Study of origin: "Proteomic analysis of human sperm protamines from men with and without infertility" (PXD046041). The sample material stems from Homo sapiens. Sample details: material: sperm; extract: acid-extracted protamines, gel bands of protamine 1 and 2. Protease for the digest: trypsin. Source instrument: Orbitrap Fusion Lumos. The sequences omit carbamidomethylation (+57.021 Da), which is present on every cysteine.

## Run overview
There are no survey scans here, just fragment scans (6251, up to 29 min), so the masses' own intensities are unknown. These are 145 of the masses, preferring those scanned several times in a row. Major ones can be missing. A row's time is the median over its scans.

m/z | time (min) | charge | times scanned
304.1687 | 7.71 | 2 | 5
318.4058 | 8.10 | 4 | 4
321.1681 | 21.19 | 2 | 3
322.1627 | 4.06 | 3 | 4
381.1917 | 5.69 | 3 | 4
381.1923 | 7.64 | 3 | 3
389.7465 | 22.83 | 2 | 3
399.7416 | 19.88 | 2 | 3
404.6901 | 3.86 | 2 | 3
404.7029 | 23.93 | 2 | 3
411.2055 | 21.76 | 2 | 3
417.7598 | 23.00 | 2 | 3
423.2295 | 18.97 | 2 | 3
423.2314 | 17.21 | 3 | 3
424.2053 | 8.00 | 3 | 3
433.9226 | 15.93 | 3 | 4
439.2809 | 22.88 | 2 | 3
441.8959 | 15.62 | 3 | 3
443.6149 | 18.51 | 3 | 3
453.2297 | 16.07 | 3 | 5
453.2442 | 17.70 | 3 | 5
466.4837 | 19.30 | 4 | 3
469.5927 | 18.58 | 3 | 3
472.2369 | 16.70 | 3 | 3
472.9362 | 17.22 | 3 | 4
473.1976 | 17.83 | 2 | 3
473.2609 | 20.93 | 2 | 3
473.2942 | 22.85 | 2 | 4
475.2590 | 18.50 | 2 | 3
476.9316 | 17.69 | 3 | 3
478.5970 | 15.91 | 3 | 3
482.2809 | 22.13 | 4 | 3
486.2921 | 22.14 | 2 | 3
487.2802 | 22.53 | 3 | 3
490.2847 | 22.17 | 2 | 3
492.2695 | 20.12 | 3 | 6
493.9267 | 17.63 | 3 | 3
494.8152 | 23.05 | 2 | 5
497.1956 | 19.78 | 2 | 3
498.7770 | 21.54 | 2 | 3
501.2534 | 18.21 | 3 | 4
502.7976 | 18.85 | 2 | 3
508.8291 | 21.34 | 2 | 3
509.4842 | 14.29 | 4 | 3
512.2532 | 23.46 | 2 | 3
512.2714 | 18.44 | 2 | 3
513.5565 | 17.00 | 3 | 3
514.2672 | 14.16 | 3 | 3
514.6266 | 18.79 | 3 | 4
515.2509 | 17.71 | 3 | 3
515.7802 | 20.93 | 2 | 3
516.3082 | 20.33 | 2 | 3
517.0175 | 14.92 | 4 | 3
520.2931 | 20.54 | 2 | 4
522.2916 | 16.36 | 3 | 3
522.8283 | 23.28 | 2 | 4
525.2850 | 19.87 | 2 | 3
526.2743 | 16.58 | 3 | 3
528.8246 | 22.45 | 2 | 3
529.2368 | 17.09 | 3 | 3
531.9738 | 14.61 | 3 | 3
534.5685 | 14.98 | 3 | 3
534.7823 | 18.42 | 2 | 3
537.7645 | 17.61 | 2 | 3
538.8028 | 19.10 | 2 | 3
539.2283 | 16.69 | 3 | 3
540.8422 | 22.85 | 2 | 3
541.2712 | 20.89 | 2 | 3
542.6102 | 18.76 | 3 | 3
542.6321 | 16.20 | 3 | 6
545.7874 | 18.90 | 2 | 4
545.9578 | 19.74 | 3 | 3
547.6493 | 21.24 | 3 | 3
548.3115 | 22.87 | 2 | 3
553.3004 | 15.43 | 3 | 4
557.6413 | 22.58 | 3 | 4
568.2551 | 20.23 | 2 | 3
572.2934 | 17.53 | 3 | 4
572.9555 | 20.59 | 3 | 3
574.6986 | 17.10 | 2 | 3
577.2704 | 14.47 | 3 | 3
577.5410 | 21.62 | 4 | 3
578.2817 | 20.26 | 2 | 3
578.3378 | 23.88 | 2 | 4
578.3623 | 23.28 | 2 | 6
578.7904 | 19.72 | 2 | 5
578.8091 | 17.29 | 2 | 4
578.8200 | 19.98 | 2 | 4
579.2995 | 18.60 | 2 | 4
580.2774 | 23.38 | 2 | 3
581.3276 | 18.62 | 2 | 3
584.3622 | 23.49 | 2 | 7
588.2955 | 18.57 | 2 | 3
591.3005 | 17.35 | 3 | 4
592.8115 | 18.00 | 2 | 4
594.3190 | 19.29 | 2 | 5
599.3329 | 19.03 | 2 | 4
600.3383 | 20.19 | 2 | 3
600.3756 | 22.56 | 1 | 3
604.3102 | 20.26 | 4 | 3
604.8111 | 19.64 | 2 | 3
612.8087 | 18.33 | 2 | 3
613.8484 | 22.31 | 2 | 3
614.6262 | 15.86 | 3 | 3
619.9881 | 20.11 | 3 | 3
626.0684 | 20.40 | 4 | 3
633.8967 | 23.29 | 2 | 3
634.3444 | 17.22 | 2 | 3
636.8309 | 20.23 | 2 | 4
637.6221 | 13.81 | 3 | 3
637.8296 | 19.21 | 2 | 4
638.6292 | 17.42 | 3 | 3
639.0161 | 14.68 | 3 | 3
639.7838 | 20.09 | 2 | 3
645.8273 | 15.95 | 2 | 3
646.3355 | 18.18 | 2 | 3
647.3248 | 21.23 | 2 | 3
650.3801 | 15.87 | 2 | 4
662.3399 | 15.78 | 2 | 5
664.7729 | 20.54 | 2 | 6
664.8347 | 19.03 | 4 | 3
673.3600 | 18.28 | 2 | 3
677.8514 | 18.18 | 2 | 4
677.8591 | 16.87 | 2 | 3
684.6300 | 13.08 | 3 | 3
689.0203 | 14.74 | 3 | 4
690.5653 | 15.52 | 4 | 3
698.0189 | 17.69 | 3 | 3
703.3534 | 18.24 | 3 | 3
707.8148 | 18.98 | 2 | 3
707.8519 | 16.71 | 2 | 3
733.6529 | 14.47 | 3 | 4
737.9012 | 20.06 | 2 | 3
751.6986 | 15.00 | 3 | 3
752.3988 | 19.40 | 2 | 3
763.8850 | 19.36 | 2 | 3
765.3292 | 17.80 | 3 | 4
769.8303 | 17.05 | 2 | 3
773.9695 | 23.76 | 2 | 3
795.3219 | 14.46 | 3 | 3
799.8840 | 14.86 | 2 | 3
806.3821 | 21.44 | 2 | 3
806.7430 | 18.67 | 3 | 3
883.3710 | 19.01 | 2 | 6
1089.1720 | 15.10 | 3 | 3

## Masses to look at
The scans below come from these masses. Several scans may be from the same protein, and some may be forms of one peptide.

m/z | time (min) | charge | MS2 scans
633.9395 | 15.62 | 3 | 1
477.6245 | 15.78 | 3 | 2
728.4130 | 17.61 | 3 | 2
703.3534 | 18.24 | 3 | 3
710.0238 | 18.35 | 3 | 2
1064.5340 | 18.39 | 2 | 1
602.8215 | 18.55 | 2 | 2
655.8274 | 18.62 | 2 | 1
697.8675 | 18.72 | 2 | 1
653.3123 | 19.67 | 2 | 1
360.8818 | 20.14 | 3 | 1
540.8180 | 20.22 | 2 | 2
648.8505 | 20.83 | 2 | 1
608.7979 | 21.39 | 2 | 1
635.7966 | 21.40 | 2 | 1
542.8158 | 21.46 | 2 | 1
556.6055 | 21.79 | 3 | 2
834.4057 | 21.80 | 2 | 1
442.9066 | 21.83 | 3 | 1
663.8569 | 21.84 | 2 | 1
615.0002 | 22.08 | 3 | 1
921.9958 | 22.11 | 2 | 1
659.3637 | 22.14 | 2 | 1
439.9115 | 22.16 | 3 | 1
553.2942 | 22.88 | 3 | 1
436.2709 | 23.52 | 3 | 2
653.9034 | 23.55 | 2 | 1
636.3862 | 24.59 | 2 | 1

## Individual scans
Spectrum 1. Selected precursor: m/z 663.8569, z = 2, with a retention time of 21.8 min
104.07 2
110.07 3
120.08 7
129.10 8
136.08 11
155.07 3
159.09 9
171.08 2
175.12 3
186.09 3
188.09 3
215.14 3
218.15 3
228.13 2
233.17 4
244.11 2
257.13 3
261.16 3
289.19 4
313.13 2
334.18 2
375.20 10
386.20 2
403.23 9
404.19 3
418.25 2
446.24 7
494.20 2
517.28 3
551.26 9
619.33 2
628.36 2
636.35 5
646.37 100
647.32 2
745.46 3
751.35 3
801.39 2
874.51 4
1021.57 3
Likeliest peptide: AAYFESLLEKR
Conf.: likely
From: Sperm surface protein Sp17 (SPA17, Q15506), if the peptide is right
Peak identities: y1 (175.12), y6 (745.46), y7 (874.51), y8 (1021.57), y10-H2O++ (619.33), F immonium (120.08), Y immonium (136.08)

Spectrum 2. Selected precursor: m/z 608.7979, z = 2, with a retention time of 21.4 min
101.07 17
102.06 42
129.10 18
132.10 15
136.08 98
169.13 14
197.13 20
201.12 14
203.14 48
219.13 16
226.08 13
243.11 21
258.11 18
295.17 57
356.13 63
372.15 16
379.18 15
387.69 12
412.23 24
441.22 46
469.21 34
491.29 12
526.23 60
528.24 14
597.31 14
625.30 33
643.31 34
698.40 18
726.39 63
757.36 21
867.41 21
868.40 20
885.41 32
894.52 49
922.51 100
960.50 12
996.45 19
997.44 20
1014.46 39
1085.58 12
Likeliest peptide: EPM(ox)IGVNQELA
Conf.: very likely
From: Alpha-S1-casein (CSN1S1, P02662, Bos taurus), a common contaminant
Peak identities: y2 (203.14), b6 (643.31), b7 (757.36), b8 (885.41), b9 (1014.46), b3-H2O (356.13), b4-H2O (469.21), b5-H2O (526.23), b6-H2O (625.30), b8-H2O (867.41), b9-H2O (996.45), b9-NH3 (997.44), a1 (102.06), internal-NQE (372.15), Q immonium (101.07)

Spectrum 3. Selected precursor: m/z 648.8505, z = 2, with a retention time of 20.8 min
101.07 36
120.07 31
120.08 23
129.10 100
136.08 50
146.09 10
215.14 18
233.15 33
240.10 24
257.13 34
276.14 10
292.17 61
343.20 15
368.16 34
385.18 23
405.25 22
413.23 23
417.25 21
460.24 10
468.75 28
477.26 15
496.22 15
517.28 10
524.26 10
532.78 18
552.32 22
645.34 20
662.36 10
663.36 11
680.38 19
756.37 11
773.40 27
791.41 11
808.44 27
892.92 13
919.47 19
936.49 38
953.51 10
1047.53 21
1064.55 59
Likeliest peptide: YKLFQQQQLT
Conf.: near certain
From: Sperm acrosome-associated protein 9 (SPACA9, Q96E40)
Peak identities: y1 (120.07), y2 (233.15), b2 (292.17), b3 (405.25), b4 (552.32), b5 (680.38), b6 (808.44), b7 (936.49), b7++ (468.75), b8 (1064.55), b8++ (532.78), y2-H2O (215.14), y3-H2O (343.20), b5-H2O (662.36), b5-NH3 (663.36), b6-NH3 (791.41), b7-NH3 (919.47), b7-NH3++ (460.24), b8-NH3 (1047.53), b8-NH3++ (524.26), internal-QQ (257.13), internal-FQ (276.14), internal-QQQ (385.18), internal-LFQQ (517.28), Q immonium (101.07), F immonium (120.08), Y immonium (136.08)

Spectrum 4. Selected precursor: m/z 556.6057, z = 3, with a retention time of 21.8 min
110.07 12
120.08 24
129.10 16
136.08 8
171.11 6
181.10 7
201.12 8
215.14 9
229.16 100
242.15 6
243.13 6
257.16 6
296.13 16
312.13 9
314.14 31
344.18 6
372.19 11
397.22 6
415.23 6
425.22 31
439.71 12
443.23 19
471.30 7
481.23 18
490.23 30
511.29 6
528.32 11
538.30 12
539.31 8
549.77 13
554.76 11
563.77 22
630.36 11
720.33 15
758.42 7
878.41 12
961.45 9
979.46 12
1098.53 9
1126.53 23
Likeliest peptide: HGDRSPIDTFPTDPI
Conf.: very likely
From: Prostatic acid phosphatase (ACP3, P15309)
Peak identities: y2 (229.16), y3 (344.18), b8 (878.41), b8++ (439.71), b9 (979.46), b9++ (490.23), b10 (1126.53), b10++ (563.77), b13++ (720.33), b9-H2O (961.45), b9-H2O++ (481.23), b10-H2O++ (554.76), a10 (1098.53), internal-PTD-H2O (296.13), internal-PTD (314.14), H immonium (110.07), F immonium (120.08)

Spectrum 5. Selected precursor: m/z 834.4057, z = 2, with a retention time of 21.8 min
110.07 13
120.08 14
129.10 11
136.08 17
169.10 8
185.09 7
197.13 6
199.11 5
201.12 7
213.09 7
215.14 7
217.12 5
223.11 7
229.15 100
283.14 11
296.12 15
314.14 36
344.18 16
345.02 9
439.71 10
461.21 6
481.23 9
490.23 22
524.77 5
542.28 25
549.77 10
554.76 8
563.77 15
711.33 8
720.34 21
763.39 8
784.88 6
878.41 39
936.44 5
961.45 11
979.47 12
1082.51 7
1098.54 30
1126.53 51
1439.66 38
Same neutral mass as scan 4, at another charge and at about the same time. The peaks in common include scan 4's b8++, b9, b9++, b10, b10++, b13++, y2 and y3.
Likeliest peptide: HGDRSPIDTFPTDPI
Conf.: very likely
From: Prostatic acid phosphatase (ACP3, P15309)
Peak identities: y2 (229.15), y3 (344.18), y5 (542.28), b7 (763.39), b8 (878.41), b8++ (439.71), b9 (979.47), b9++ (490.23), b10 (1126.53), b10++ (563.77), b13 (1439.66), b13++ (720.34), b9-H2O (961.45), b9-H2O++ (481.23), b10-H2O++ (554.76), b13-H2O++ (711.33), a10 (1098.54), internal-SP (185.09), internal-PT (199.11), internal-DP (213.09), internal-PTD-H2O (296.12), internal-PTD (314.14), internal-DTFP (461.21), H immonium (110.07), F immonium (120.08)

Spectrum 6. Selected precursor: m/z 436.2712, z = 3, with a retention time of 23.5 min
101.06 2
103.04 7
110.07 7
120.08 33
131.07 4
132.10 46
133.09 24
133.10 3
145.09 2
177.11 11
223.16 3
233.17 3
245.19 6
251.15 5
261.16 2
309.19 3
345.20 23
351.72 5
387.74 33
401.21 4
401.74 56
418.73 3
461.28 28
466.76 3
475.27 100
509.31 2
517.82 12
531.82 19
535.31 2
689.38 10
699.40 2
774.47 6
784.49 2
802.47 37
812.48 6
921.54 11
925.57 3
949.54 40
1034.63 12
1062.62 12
Likeliest peptide: HLRQPGIFLIL
Conf.: near certain
From: PIK3R3 upstream open reading frame protein (P3R3URF, A0A087WWA1)
Peak identities: y1 (132.10), y2 (245.19), b2 (251.15), b4 (535.31), b6 (689.38), b6++ (345.20), b7 (802.47), b7++ (401.74), b8 (949.54), b8++ (475.27), b9 (1062.62), b9++ (531.82), b8-NH3++ (466.76), a2 (223.16), a7 (774.47), a8 (921.54), a9 (1034.63), internal-IF-CO (233.17), internal-IF (261.16), H immonium (110.07), F immonium (120.08)

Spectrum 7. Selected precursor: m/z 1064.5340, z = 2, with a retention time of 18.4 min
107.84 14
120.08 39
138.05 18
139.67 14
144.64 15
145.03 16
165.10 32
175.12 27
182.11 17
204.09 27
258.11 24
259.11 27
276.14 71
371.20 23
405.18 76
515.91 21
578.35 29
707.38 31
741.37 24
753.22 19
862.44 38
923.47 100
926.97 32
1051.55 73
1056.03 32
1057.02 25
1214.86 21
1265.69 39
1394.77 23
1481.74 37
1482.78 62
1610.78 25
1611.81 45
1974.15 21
Likeliest peptide: FQELESETLKSEEFQKR
Conf.: near certain
From: Prostatic acid phosphatase (ACP3, P15309)
Peak identities: y1 (175.12), y4 (578.35), y5 (707.38), y7 (923.47), y8 (1051.55), y10 (1265.69), y12 (1481.74), y12++ (741.37), y13 (1610.78), y14++ (862.44), y15++ (926.97), b2 (276.14), b3 (405.18), b2-NH3 (259.11), prec-NH3++ (1056.03), internal-QE (258.11), F immonium (120.08)

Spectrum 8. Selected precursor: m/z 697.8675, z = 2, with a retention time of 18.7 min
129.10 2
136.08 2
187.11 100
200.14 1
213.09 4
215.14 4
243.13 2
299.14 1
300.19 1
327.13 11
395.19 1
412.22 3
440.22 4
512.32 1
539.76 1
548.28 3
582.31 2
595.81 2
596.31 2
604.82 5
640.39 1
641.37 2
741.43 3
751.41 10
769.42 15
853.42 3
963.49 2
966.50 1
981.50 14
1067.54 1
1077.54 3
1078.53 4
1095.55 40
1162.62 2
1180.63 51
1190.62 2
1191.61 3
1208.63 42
Likeliest peptide: EILREQPDNIPA
Conf.: near certain
From: Sperm surface protein Sp17 (SPA17, Q15506)
Peak identities: y2 (187.11), y3 (300.19), b2 (243.13), b4 (512.32), b5 (641.37), b6 (769.42), b8 (981.50), b9 (1095.55), b9++ (548.28), b10 (1208.63), b10++ (604.82), b6-H2O (751.41), b8-H2O (963.49), b9-H2O (1077.54), b9-NH3 (1078.53), b9-NH3++ (539.76), b10-H2O (1190.62), b10-NH3 (1191.61), b10-H2O++ (595.81), b10-NH3++ (596.31), a2 (215.14), a6 (741.43), a10 (1180.63), internal-PD (213.09), internal-PDN (327.13), internal-PDNI (440.22)

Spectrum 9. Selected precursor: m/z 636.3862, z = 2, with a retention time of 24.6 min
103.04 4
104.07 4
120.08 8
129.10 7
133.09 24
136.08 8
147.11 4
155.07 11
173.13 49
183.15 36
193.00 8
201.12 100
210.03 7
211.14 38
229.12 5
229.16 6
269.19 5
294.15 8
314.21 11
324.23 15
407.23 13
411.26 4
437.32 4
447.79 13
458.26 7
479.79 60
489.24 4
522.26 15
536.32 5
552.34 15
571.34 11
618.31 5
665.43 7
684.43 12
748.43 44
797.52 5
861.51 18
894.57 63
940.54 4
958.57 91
Likeliest peptide: SLIPLILDLM(ox)K
Conf.: near certain
From: Sperm acrosome-associated protein 9 (SPACA9, Q96E40)
Peak identities: y1 (147.11), y2 (294.15), y3 (407.23), y4 (522.26), y6 (748.43), y7 (861.51), y8 (958.57), y8++ (479.79), y9++ (536.32), b2 (201.12), b3 (314.21), b4 (411.26), y1-H2O (129.10), y4-CH4SO (458.26), y5-CH4SO (571.34), y5-NH3 (618.31), y6-CH4SO (684.43), y7-CH4SO (797.52), y8-CH4SO (894.57), y8-H2O (940.54), y8-CH4SO++ (447.79), a2 (173.13), internal-IP-CO (183.15), internal-IP (211.14), internal-LD (229.12), internal-LIP (324.23), internal-LIPL (437.32), internal-LDLM(ox) (489.24), internal-PLILD (552.34), internal-PLILDL (665.43)

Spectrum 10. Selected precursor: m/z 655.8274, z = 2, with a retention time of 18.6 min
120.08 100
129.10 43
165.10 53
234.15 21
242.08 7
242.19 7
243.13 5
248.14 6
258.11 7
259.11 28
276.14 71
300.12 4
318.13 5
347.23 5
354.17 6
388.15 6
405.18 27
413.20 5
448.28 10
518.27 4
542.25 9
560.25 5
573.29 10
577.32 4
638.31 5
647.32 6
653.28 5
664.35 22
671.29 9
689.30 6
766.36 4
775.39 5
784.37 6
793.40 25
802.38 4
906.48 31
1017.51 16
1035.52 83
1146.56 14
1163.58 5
Relative to scan 7, the neutral mass is about 817.41 Da lighter. Recurring here: that scan's b2 and b3. Shifted by that mass: that scan's y10 to 448.28 (y4 here).
Likeliest peptide: FQELESETLKS
Conf.: near certain
From: Prostatic acid phosphatase (ACP3, P15309)
Peak identities: y2 (234.15), y3 (347.23), y4 (448.28), y5 (577.32), y6 (664.35), y7 (793.40), y8 (906.48), y9 (1035.52), y10 (1163.58), b2 (276.14), b3 (405.18), b4 (518.27), y7-H2O (775.39), y9-H2O (1017.51), y10-NH3 (1146.56), y10-H2O++ (573.29), b2-NH3 (259.11), b3-NH3 (388.15), a2 (248.14), internal-LK (242.19), internal-EL (243.13), internal-QE (258.11), internal-SET-H2O (300.12), internal-SET (318.13), F immonium (120.08)

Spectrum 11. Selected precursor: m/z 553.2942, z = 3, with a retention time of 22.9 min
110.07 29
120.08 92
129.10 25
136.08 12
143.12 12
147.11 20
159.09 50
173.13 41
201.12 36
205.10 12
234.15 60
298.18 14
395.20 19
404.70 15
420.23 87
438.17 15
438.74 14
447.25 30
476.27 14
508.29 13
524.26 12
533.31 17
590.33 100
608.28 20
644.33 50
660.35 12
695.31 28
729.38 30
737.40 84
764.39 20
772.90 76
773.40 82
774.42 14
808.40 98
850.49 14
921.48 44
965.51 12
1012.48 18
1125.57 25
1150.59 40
Likeliest peptide: LSGLHGQDLFGIWSK
Conf.: near certain
From: Prostatic acid phosphatase (ACP3, P15309)
Peak identities: y1 (147.11), y2 (234.15), y3 (420.23), y4 (533.31), y5 (590.33), y6 (737.40), y7 (850.49), y8 (965.51), y10 (1150.59), y11++ (644.33), y13++ (729.38), y14++ (772.90), b2 (201.12), b5 (508.29), b8 (808.40), b8++ (404.70), b9 (921.48), b11 (1125.57), y1-H2O (129.10), y14-NH3++ (764.39), a2 (173.13), internal-FG (205.10), internal-SGLH (395.20), internal-HGQD (438.17), H immonium (110.07), F immonium (120.08), W immonium (159.09), y14++ iso1 (773.40)

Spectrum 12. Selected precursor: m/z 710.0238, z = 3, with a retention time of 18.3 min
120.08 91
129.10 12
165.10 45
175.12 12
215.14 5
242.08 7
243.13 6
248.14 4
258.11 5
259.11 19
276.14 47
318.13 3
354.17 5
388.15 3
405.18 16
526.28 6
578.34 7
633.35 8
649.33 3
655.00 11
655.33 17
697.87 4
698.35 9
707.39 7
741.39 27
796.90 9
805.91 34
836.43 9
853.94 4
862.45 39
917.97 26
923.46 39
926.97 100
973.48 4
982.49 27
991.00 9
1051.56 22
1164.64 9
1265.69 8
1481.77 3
Same neutral mass as scan 7, at another charge and at about the same time. Shared peaks include scan 7's y4, y5, y7, y8, y10, y12++, y14++ and y15++.
Likeliest peptide: FQELESETLKSEEFQKR
Conf.: near certain
From: Prostatic acid phosphatase (ACP3, P15309)
Peak identities: y1 (175.12), y4 (578.34), y5 (707.39), y6 (836.43), y7 (923.46), y8 (1051.56), y8++ (526.28), y9 (1164.64), y10 (1265.69), y10++ (633.35), y11++ (697.87), y12 (1481.77), y12++ (741.39), y13++ (805.91), y14++ (862.45), y15++ (926.97), y16++ (991.00), b2 (276.14), b3 (405.18), y13-H2O++ (796.90), y14-NH3++ (853.94), y15-H2O++ (917.97), y16-NH3++ (982.49), b2-NH3 (259.11), b3-NH3 (388.15), a2 (248.14), internal-TL (215.14), internal-EL (243.13), internal-QE (258.11), internal-SET (318.13), F immonium (120.08)

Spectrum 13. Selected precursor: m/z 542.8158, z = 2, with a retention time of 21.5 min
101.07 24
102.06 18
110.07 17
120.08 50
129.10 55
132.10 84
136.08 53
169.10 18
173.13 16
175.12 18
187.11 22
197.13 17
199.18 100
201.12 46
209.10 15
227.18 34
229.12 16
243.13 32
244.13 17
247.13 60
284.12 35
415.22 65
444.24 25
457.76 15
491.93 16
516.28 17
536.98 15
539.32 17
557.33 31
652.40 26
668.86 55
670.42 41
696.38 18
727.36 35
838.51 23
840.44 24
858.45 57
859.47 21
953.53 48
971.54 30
Likeliest peptide: ILDKSLPADI
Conf.: near certain
From: Adenosine 5'-monophosphoramidase HINT2 (HINT2, Q9BX68)
Peak identities: y1 (132.10), y2 (247.13), y4 (415.22), y8 (858.45), y9 (971.54), b2 (227.18), b5 (557.33), b6 (670.42), b8 (838.51), b9 (953.53), y2-H2O (229.12), y8-H2O (840.44), b5-H2O (539.32), b6-H2O (652.40), a2 (199.18), internal-PA (169.10), internal-SL-CO (173.13), internal-SL (201.12), internal-DK (244.13), internal-PAD (284.12), internal-LDKS (444.24)

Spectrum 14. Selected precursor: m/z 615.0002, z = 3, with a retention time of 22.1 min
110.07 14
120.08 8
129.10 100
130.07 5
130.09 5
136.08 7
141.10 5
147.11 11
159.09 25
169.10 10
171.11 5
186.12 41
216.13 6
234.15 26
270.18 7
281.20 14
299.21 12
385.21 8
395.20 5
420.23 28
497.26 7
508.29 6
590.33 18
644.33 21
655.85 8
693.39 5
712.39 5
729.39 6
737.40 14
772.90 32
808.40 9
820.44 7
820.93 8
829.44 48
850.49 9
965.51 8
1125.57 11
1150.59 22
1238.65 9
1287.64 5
Against scan 11, this peptide measures about 185.12 Da heavier. Shared peaks include that scan's y5, y6, y7, y8, y10, y11++, y13++ and y14++. Moved by the same mass, divided by the ion's charge: that scan's b8++ to 497.26 (b10++ here).
Likeliest peptide: GKLSGLHGQDLFGIWSK
Conf.: near certain
From: Prostatic acid phosphatase (ACP3, P15309)
Peak identities: y1 (147.11), y2 (234.15), y3 (420.23), y5 (590.33), y6 (737.40), y7 (850.49), y8 (965.51), y10 (1150.59), y11 (1287.64), y11++ (644.33), y13++ (729.39), y14++ (772.90), y15++ (829.44), b2 (186.12), b3 (299.21), b10++ (497.26), b13++ (655.85), b14++ (712.39), y1-H2O (129.10), y1-NH3 (130.09), y2-H2O (216.13), y15-H2O++ (820.44), y15-NH3++ (820.93), b2-NH3 (169.10), b3-H2O (281.20), b3-H2O++ (141.10), internal-GL (171.11), internal-SGLH (395.20), H immonium (110.07), F immonium (120.08), W immonium (159.09)

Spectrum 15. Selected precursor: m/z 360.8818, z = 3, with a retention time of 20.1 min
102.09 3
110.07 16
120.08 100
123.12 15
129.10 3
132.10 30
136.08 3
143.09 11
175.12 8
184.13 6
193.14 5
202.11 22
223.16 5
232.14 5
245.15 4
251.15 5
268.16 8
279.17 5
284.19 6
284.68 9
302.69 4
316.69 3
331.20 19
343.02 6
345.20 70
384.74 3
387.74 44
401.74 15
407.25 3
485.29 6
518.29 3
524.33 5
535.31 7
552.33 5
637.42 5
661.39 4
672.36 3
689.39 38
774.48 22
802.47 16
Relative to scan 6, the neutral mass is about 226.17 Da lighter. Recurring here: that scan's b2, b4, b6, b6++, b7, b7++ and y1.
Likeliest peptide: HLRQPGIFL
Conf.: near certain
From: PIK3R3 upstream open reading frame protein (P3R3URF, A0A087WWA1)
Peak identities: y1 (132.10), y2 (279.17), b2 (251.15), b3 (407.25), b4 (535.31), b4++ (268.16), b5++ (316.69), b6 (689.39), b6++ (345.20), b7 (802.47), b7++ (401.74), b4-NH3 (518.29), b6-NH3 (672.36), a2 (223.16), a6 (661.39), a7 (774.48), H immonium (110.07), F immonium (120.08)

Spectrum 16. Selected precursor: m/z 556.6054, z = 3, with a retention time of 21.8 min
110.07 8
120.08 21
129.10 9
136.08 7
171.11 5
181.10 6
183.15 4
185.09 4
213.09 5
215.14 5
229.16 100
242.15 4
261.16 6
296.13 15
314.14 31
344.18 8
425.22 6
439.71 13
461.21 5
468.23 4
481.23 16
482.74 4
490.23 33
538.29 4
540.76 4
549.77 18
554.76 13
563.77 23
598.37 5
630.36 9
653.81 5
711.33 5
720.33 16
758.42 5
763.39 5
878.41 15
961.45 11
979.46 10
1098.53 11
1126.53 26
The same precursor as scan 4 and at about the same time. Recurring here: scan 4's b8++, b9, b9++, b10, b10++, b13++, y2 and y3.
Likeliest peptide: HGDRSPIDTFPTDPI
Conf.: very likely
From: Prostatic acid phosphatase (ACP3, P15309)
Peak identities: y2 (229.16), y3 (344.18), b7 (763.39), b8 (878.41), b8++ (439.71), b9 (979.46), b9++ (490.23), b10 (1126.53), b10++ (563.77), b13++ (720.33), b9-H2O (961.45), b9-H2O++ (481.23), b10-H2O++ (554.76), b12-H2O++ (653.81), b13-H2O++ (711.33), a10 (1098.53), internal-SP (185.09), internal-DP (213.09), internal-PTD-H2O (296.13), internal-PTD (314.14), internal-DTFP (461.21), H immonium (110.07), F immonium (120.08)

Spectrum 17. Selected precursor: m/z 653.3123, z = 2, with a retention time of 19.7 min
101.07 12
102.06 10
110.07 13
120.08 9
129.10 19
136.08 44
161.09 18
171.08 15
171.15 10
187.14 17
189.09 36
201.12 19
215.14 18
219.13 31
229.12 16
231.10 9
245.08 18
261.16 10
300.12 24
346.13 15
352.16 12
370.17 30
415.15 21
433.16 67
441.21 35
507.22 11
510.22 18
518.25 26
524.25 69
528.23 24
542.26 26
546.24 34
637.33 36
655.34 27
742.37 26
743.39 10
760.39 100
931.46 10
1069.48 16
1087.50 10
Likeliest peptide: STEDLPGSQATLS
Conf.: very likely
From: Protein MENT (MENT, Q9BUN1)
Peak identities: y2 (219.13), y8 (760.39), b2 (189.09), b4 (433.16), b5 (546.24), b11 (1087.50), y2-H2O (201.12), y8-H2O (742.37), b2-H2O (171.08), b3-H2O (300.12), b4-H2O (415.15), b5-H2O (528.23), b11-H2O (1069.48), a2 (161.09), a5 (518.25), internal-TL-CO (187.14), internal-TL (215.14), internal-DL (229.12), internal-TE (231.10), internal-ED (245.08), internal-TED (346.13), internal-PGSQ (370.17), internal-PGSQA (441.21), internal-PGSQAT (542.26), Q immonium (101.07), E immonium (102.06)

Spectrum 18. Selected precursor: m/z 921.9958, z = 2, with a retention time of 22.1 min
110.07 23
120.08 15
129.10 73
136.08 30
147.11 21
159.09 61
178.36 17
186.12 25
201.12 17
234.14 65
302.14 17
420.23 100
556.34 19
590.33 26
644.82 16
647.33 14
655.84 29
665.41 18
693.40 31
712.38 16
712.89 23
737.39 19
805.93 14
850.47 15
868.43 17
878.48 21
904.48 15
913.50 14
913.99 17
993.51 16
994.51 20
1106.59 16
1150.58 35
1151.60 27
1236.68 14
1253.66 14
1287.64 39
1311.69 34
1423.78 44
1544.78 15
Same neutral mass as scan 14, at another charge and at about the same time. Shared peaks include that scan's y1, y2, y3, y5, y6, y7, y10 and y11.
Likeliest peptide: GKLSGLHGQDLFGIWSK
Conf.: near certain
From: Prostatic acid phosphatase (ACP3, P15309)
Peak identities: y1 (147.11), y2 (234.14), y3 (420.23), y5 (590.33), y6 (737.39), y7 (850.47), y10 (1150.58), y11 (1287.64), y14 (1544.78), b2 (186.12), b6 (556.34), b7 (693.40), b9 (878.48), b10 (993.51), b11 (1106.59), b12 (1253.66), b13++ (655.84), b14 (1423.78), b14++ (712.38), y1-H2O (129.10), b13-NH3++ (647.33), internal-LS (201.12), H immonium (110.07), F immonium (120.08), W immonium (159.09), b14++ iso1 (712.89), b10 iso1 (994.51)

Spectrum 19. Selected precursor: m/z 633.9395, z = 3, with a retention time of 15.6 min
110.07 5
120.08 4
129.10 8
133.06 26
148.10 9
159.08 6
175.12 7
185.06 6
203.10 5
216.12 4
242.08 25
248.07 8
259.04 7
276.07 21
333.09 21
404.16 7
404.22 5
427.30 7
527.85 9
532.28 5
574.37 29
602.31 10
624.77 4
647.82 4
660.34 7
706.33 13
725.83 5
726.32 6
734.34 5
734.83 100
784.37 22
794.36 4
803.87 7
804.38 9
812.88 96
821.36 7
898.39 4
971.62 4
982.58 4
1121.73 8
Likeliest peptide: DCGVGFREGTCGAQ(deam)TQR
Conf.: long shot
From: Midkine (MDK, P21741), if the peptide is right
Peak identities: y1 (175.12), y3 (404.22), y7 (821.36), y12++ (706.33), y13++ (734.83), y14++ (784.37), y15++ (812.88), b2 (276.07), b3 (333.09), y13-H2O++ (725.83), y13-NH3++ (726.32), y15-H2O++ (803.87), a2 (248.07), internal-GT (159.08), F immonium (120.08), y15-H2O++ iso1 (804.38)

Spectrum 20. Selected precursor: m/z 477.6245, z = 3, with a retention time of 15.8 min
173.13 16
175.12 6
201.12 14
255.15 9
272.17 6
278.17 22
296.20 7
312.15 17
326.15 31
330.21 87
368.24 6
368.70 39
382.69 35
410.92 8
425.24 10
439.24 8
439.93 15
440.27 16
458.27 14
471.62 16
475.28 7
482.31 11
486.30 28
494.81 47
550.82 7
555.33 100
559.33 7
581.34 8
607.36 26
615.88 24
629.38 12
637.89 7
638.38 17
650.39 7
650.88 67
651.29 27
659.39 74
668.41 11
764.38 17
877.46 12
Likeliest peptide: ISLEPRPRPLPR
Conf.: near certain
From: Keratinocyte proline-rich protein (KPRP, Q5T749) (or a close relative), a common contaminant
Peak identities: y1 (175.12), y2 (272.17), y4 (482.31), y6++ (368.24), y8++ (494.81), y9++ (559.33), y10++ (615.88), y10+++ (410.92), y11++ (659.39), y11+++ (439.93), b2 (201.12), b8++ (475.28), y2-NH3 (255.15), y8-NH3++ (486.30), y9-NH3++ (550.82), y10-NH3++ (607.36), y11-H2O++ (650.39), y11-NH3++ (650.88), b3-H2O (296.20), b4-H2O (425.24), a2 (173.13), prec-H2O+++ (471.62), y11+++ iso1 (440.27)

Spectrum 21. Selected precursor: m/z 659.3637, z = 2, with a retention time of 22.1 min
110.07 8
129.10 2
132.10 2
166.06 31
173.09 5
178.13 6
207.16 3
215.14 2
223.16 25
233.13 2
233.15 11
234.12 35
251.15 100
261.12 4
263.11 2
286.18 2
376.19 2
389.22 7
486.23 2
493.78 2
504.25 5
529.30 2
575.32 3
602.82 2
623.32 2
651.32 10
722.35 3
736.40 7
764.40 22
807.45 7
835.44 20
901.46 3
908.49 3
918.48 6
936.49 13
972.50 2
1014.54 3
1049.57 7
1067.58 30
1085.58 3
Likeliest peptide: LHPYKDFIATL
Conf.: near certain
From: Prostatic acid phosphatase (ACP3, P15309)
Peak identities: y1 (132.10), y2 (233.15), y9 (1067.58), y10++ (602.82), b2 (251.15), b7 (901.46), b8 (1014.54), b9 (1085.58), y2-H2O (215.14), y3-H2O (286.18), y9-H2O (1049.57), a2 (223.16), internal-AT (173.09), internal-PY-CO (233.13), internal-PY (261.12), internal-DF (263.11), internal-DFI (376.19), internal-PYK (389.22), internal-PYKDF (651.32), internal-PYKDFI (764.40), H immonium (110.07)

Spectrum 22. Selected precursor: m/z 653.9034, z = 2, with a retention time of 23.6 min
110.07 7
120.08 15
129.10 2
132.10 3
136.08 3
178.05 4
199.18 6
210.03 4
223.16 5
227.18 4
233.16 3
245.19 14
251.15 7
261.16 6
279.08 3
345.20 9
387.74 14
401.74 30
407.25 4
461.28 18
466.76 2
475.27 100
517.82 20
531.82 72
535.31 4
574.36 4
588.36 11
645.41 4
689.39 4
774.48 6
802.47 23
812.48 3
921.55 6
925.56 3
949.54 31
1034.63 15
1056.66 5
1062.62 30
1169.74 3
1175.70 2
The same neutral mass as scan 6, in a different charge state and at about the same time. The peaks in common include scan 6's b7, b7++, b8, b8++, b9, b9++, y1 and y2.
Likeliest peptide: HLRQPGIFLIL
Conf.: near certain
From: PIK3R3 upstream open reading frame protein (P3R3URF, A0A087WWA1)
Peak identities: y1 (132.10), y2 (245.19), y9 (1056.66), y10 (1169.74), b2 (251.15), b3 (407.25), b4 (535.31), b6 (689.39), b6++ (345.20), b7 (802.47), b7++ (401.74), b8 (949.54), b8++ (475.27), b9 (1062.62), b9++ (531.82), b10 (1175.70), b10++ (588.36), y2-H2O (227.18), b8-NH3++ (466.76), a2 (223.16), a7 (774.48), a8 (921.55), a9 (1034.63), internal-IF-CO (233.16), internal-IF (261.16), H immonium (110.07), F immonium (120.08)

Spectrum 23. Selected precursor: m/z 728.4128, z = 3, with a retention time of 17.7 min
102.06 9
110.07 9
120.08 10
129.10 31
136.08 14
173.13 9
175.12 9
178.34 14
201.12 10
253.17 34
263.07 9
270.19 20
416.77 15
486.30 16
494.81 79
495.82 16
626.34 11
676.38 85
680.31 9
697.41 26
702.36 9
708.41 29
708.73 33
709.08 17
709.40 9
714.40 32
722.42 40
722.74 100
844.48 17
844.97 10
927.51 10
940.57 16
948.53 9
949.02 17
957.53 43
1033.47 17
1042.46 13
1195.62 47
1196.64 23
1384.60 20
Likeliest peptide: LRPEPCISLEPRPRPLPR
Conf.: toss-up
From: Keratinocyte proline-rich protein (KPRP, Q5T749) (or a close relative), a common contaminant, if the peptide is right
Peak identities: y1 (175.12), y8++ (494.81), y14++ (844.48), y16++ (957.53), b2 (270.19), b10 (1195.62), y8-NH3++ (486.30), y16-H2O++ (948.53), y16-NH3++ (949.02), b2-NH3 (253.17), prec-H2O+++ (722.42), prec-NH3+++ (722.74), internal-IS-CO (173.13), internal-IS (201.12), E immonium (102.06)

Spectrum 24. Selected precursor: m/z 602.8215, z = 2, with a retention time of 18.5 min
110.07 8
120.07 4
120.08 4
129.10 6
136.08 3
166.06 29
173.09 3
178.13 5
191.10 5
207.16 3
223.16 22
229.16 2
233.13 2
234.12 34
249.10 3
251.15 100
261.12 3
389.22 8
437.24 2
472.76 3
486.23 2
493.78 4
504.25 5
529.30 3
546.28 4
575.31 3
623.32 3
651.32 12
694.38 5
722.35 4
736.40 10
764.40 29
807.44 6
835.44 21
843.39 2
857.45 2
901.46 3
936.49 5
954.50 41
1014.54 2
Relative to scan 21, the neutral mass is about 113.08 Da lighter. Recurring here: that scan's b2, b7 and b8. Shifted by that mass, divided by the ion's charge: scan 21's y2 to 120.07 (y1 here), y9 to 954.50 (y8 here), y10++ to 546.28 (y9++ here).
Likeliest peptide: LHPYKDFIAT
Conf.: near certain
From: Prostatic acid phosphatase (ACP3, P15309)
Peak identities: y1 (120.07), y2 (191.10), y6 (694.38), y7 (857.45), y8 (954.50), y9++ (546.28), b2 (251.15), b7 (901.46), b8 (1014.54), y2-H2O (173.09), y8-H2O (936.49), a2 (223.16), internal-PY-CO (233.13), internal-PY (261.12), internal-PYK (389.22), internal-PYKDF (651.32), internal-PYKDFI (764.40), H immonium (110.07), F immonium (120.08), Y immonium (136.08)

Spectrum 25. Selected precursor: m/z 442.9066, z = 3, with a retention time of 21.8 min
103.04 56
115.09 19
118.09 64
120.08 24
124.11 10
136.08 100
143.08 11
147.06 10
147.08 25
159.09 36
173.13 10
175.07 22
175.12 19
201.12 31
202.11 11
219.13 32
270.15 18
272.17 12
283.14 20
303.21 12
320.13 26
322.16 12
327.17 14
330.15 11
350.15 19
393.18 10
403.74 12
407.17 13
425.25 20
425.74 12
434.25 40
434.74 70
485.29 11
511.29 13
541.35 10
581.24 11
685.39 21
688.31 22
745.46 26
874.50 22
Likeliest peptide: AAYFESLLEKR
Conf.: very likely
From: Sperm surface protein Sp17 (SPA17, Q15506)
Peak identities: y1 (175.12), y2 (303.21), y6 (745.46), y7 (874.50), y8++ (511.29), b2 (143.08), a2 (115.09), F immonium (120.08), Y immonium (136.08)

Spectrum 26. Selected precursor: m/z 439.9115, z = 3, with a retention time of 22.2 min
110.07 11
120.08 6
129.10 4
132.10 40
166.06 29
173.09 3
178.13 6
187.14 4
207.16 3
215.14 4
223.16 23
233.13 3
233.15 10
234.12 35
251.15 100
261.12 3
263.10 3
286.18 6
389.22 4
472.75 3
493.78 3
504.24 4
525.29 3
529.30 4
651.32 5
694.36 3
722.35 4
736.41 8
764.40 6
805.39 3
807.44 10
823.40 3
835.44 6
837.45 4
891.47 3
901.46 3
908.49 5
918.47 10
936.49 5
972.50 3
Same neutral mass as scan 21, at another charge and at about the same time. Recurring here: that scan's b2, b7, y1 and y2.
Likeliest peptide: LHPYKDFIATL
Conf.: likely
From: Prostatic acid phosphatase (ACP3, P15309), if the peptide is right
Peak identities: y1 (132.10), y2 (233.15), b2 (251.15), b7 (901.46), y2-H2O (215.14), y3-H2O (286.18), y9-H2O++ (525.29), a2 (223.16), internal-AT (173.09), internal-PY-CO (233.13), internal-PY (261.12), internal-DF (263.10), internal-PYK (389.22), internal-PYKD (504.24), internal-PYKDF (651.32), internal-PYKDFI (764.40), H immonium (110.07), F immonium (120.08)

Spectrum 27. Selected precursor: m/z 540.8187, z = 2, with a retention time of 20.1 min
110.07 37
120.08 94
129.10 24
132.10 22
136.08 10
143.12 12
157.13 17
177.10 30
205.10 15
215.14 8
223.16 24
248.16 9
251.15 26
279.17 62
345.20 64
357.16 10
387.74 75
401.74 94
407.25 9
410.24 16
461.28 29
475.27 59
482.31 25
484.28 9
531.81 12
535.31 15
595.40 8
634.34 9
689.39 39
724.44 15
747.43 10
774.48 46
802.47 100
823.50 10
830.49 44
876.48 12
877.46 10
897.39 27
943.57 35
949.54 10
The same neutral mass as scan 15, at another charge and at about the same time. The peaks in common include that scan's b3, b4, b6, b6++, b7, b7++, y1 and y2.
Likeliest peptide: HLRQPGIFL
Conf.: near certain
From: PIK3R3 upstream open reading frame protein (P3R3URF, A0A087WWA1)
Peak identities: y1 (132.10), y2 (279.17), y7 (830.49), y8 (943.57), b2 (251.15), b3 (407.25), b4 (535.31), b6 (689.39), b6++ (345.20), b7 (802.47), b7++ (401.74), b8 (949.54), b8++ (475.27), a2 (223.16), a7 (774.48), prec-H2O++ (531.81), H immonium (110.07), F immonium (120.08)

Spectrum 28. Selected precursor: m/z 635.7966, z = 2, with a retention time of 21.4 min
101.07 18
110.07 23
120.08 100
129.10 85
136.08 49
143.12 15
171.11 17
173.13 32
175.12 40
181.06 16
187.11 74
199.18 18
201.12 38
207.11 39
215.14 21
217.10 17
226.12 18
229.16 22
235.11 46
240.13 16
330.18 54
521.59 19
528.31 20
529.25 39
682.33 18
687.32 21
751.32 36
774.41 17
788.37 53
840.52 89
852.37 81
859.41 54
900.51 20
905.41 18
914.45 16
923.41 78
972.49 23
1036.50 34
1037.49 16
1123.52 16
Likeliest peptide: FSLATNEM(ox)WR
Conf.: near certain
From: Single-stranded DNA-binding protein, mitochondrial (SSBP1, Q04837)
Peak identities: y1 (175.12), y5 (751.32), y6 (852.37), y7 (923.41), y8 (1036.50), y9 (1123.52), b2 (235.11), y5-CH4SO (687.32), y6-CH4SO (788.37), y7-CH4SO (859.41), y7-H2O (905.41), y8-CH4SO (972.49), b2-H2O (217.10), b3-H2O (330.18), a2 (207.11), F immonium (120.08)

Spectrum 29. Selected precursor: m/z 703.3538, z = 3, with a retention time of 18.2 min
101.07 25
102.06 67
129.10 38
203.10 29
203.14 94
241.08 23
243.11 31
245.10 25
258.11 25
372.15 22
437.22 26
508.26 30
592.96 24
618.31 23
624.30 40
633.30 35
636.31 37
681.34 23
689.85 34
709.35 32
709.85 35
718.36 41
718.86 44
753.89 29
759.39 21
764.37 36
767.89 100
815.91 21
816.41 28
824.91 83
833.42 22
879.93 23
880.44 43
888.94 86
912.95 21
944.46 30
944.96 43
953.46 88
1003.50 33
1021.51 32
Likeliest peptide: EGIHAQQKEPM(ox)IGVNQELA
Conf.: near certain
From: Alpha-S1-casein (CSN1S1, P02662, Bos taurus), a common contaminant
Peak identities: y2 (203.14), b4 (437.22), b5 (508.26), b6 (636.31), b7 (764.37), b9 (1021.51), b11++ (633.30), b12++ (689.85), b13++ (718.36), b14++ (767.89), b15++ (824.91), b16++ (888.94), b17++ (953.46), b9-H2O (1003.50), b11-H2O++ (624.30), b13-H2O++ (709.35), b15-H2O++ (815.91), b16-H2O++ (879.93), b16-NH3++ (880.44), b17-H2O++ (944.46), b17-NH3++ (944.96), a1 (102.06), internal-NQ (243.11), internal-PM(ox) (245.10), internal-QE (258.11), internal-NQE (372.15), Q immonium (101.07), b13-H2O++ iso1 (709.85), b13++ iso1 (718.86), b15-H2O++ iso1 (816.41)

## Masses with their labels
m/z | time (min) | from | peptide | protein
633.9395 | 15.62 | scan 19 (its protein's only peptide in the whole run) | DCGVGFREGTCGAQ(deam)TQR (only a guess) | MDK, if the peptide is right (rests on one peptide)
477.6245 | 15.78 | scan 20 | ISLEPRPRPLPR | KPRP (or a close relative), a contaminant
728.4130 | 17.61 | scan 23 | LRPEPCISLEPRPRPLPR (uncertain) | KPRP (or a close relative), a contaminant, if the peptide is right
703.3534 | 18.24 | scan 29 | EGIHAQQKEPM(ox)IGVNQELA | CSN1S1 of Bos taurus, a contaminant
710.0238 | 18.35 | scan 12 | FQELESETLKSEEFQKR | ACP3
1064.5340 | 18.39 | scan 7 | FQELESETLKSEEFQKR | ACP3
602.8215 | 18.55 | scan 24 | LHPYKDFIAT | ACP3
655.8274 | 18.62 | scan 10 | FQELESETLKS | ACP3
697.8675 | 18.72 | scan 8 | EILREQPDNIPA | SPA17
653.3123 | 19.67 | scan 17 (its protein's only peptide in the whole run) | STEDLPGSQATLS | MENT (rests on one peptide)
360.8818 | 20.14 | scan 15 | HLRQPGIFL | P3R3URF
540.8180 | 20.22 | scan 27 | HLRQPGIFL | P3R3URF
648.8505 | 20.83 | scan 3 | YKLFQQQQLT | SPACA9
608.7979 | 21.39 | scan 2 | EPM(ox)IGVNQELA | CSN1S1 of Bos taurus, a contaminant
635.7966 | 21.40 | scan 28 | FSLATNEM(ox)WR | SSBP1
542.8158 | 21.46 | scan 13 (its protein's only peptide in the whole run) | ILDKSLPADI | HINT2 (rests on one peptide)
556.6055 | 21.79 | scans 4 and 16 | HGDRSPIDTFPTDPI | ACP3
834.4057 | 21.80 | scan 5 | HGDRSPIDTFPTDPI | ACP3
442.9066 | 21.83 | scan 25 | AAYFESLLEKR | SPA17
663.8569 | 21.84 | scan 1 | AAYFESLLEKR (uncertain) | SPA17, if the peptide is right
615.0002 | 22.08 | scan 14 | GKLSGLHGQDLFGIWSK | ACP3
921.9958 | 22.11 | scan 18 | GKLSGLHGQDLFGIWSK | ACP3
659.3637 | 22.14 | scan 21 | LHPYKDFIATL | ACP3
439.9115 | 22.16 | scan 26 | LHPYKDFIATL (uncertain) | ACP3, if the peptide is right
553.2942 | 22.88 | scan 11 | LSGLHGQDLFGIWSK | ACP3
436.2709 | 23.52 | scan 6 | HLRQPGIFLIL | P3R3URF
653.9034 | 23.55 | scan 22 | HLRQPGIFLIL | P3R3URF
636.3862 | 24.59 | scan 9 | SLIPLILDLM(ox)K | SPACA9

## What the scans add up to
- Scans 2 and 29: 2 peptides of Alpha-S1-casein (CSN1S1, P02662, Bos taurus), a common contaminant. These scans cover residues 140-158 of its 214 residues.
- Scans 3 and 9: 2 peptides of Sperm acrosome-associated protein 9 (SPACA9, Q96E40). These scans cover residues 15-24 and 139-149 of its 222 residues.
- Scans 4, 5, 7, 10, 11, 12, 14, 16, 18, 21 and 24: 7 peptides of Prostatic acid phosphatase (ACP3, P15309). These scans cover residues 44-58 and 164-208 of its 386 residues. Scan 26 may belong here too.
- Scans 6, 15, 22 and 27: 2 peptides of PIK3R3 upstream open reading frame protein (P3R3URF, A0A087WWA1). These scans cover residues 85-95 of its 95 residues.
- Scans 8 and 25: 2 peptides of Sperm surface protein Sp17 (SPA17, Q15506). These scans cover residues 26-37 and 40-50 of its 151 residues. Scan 1 may belong here too.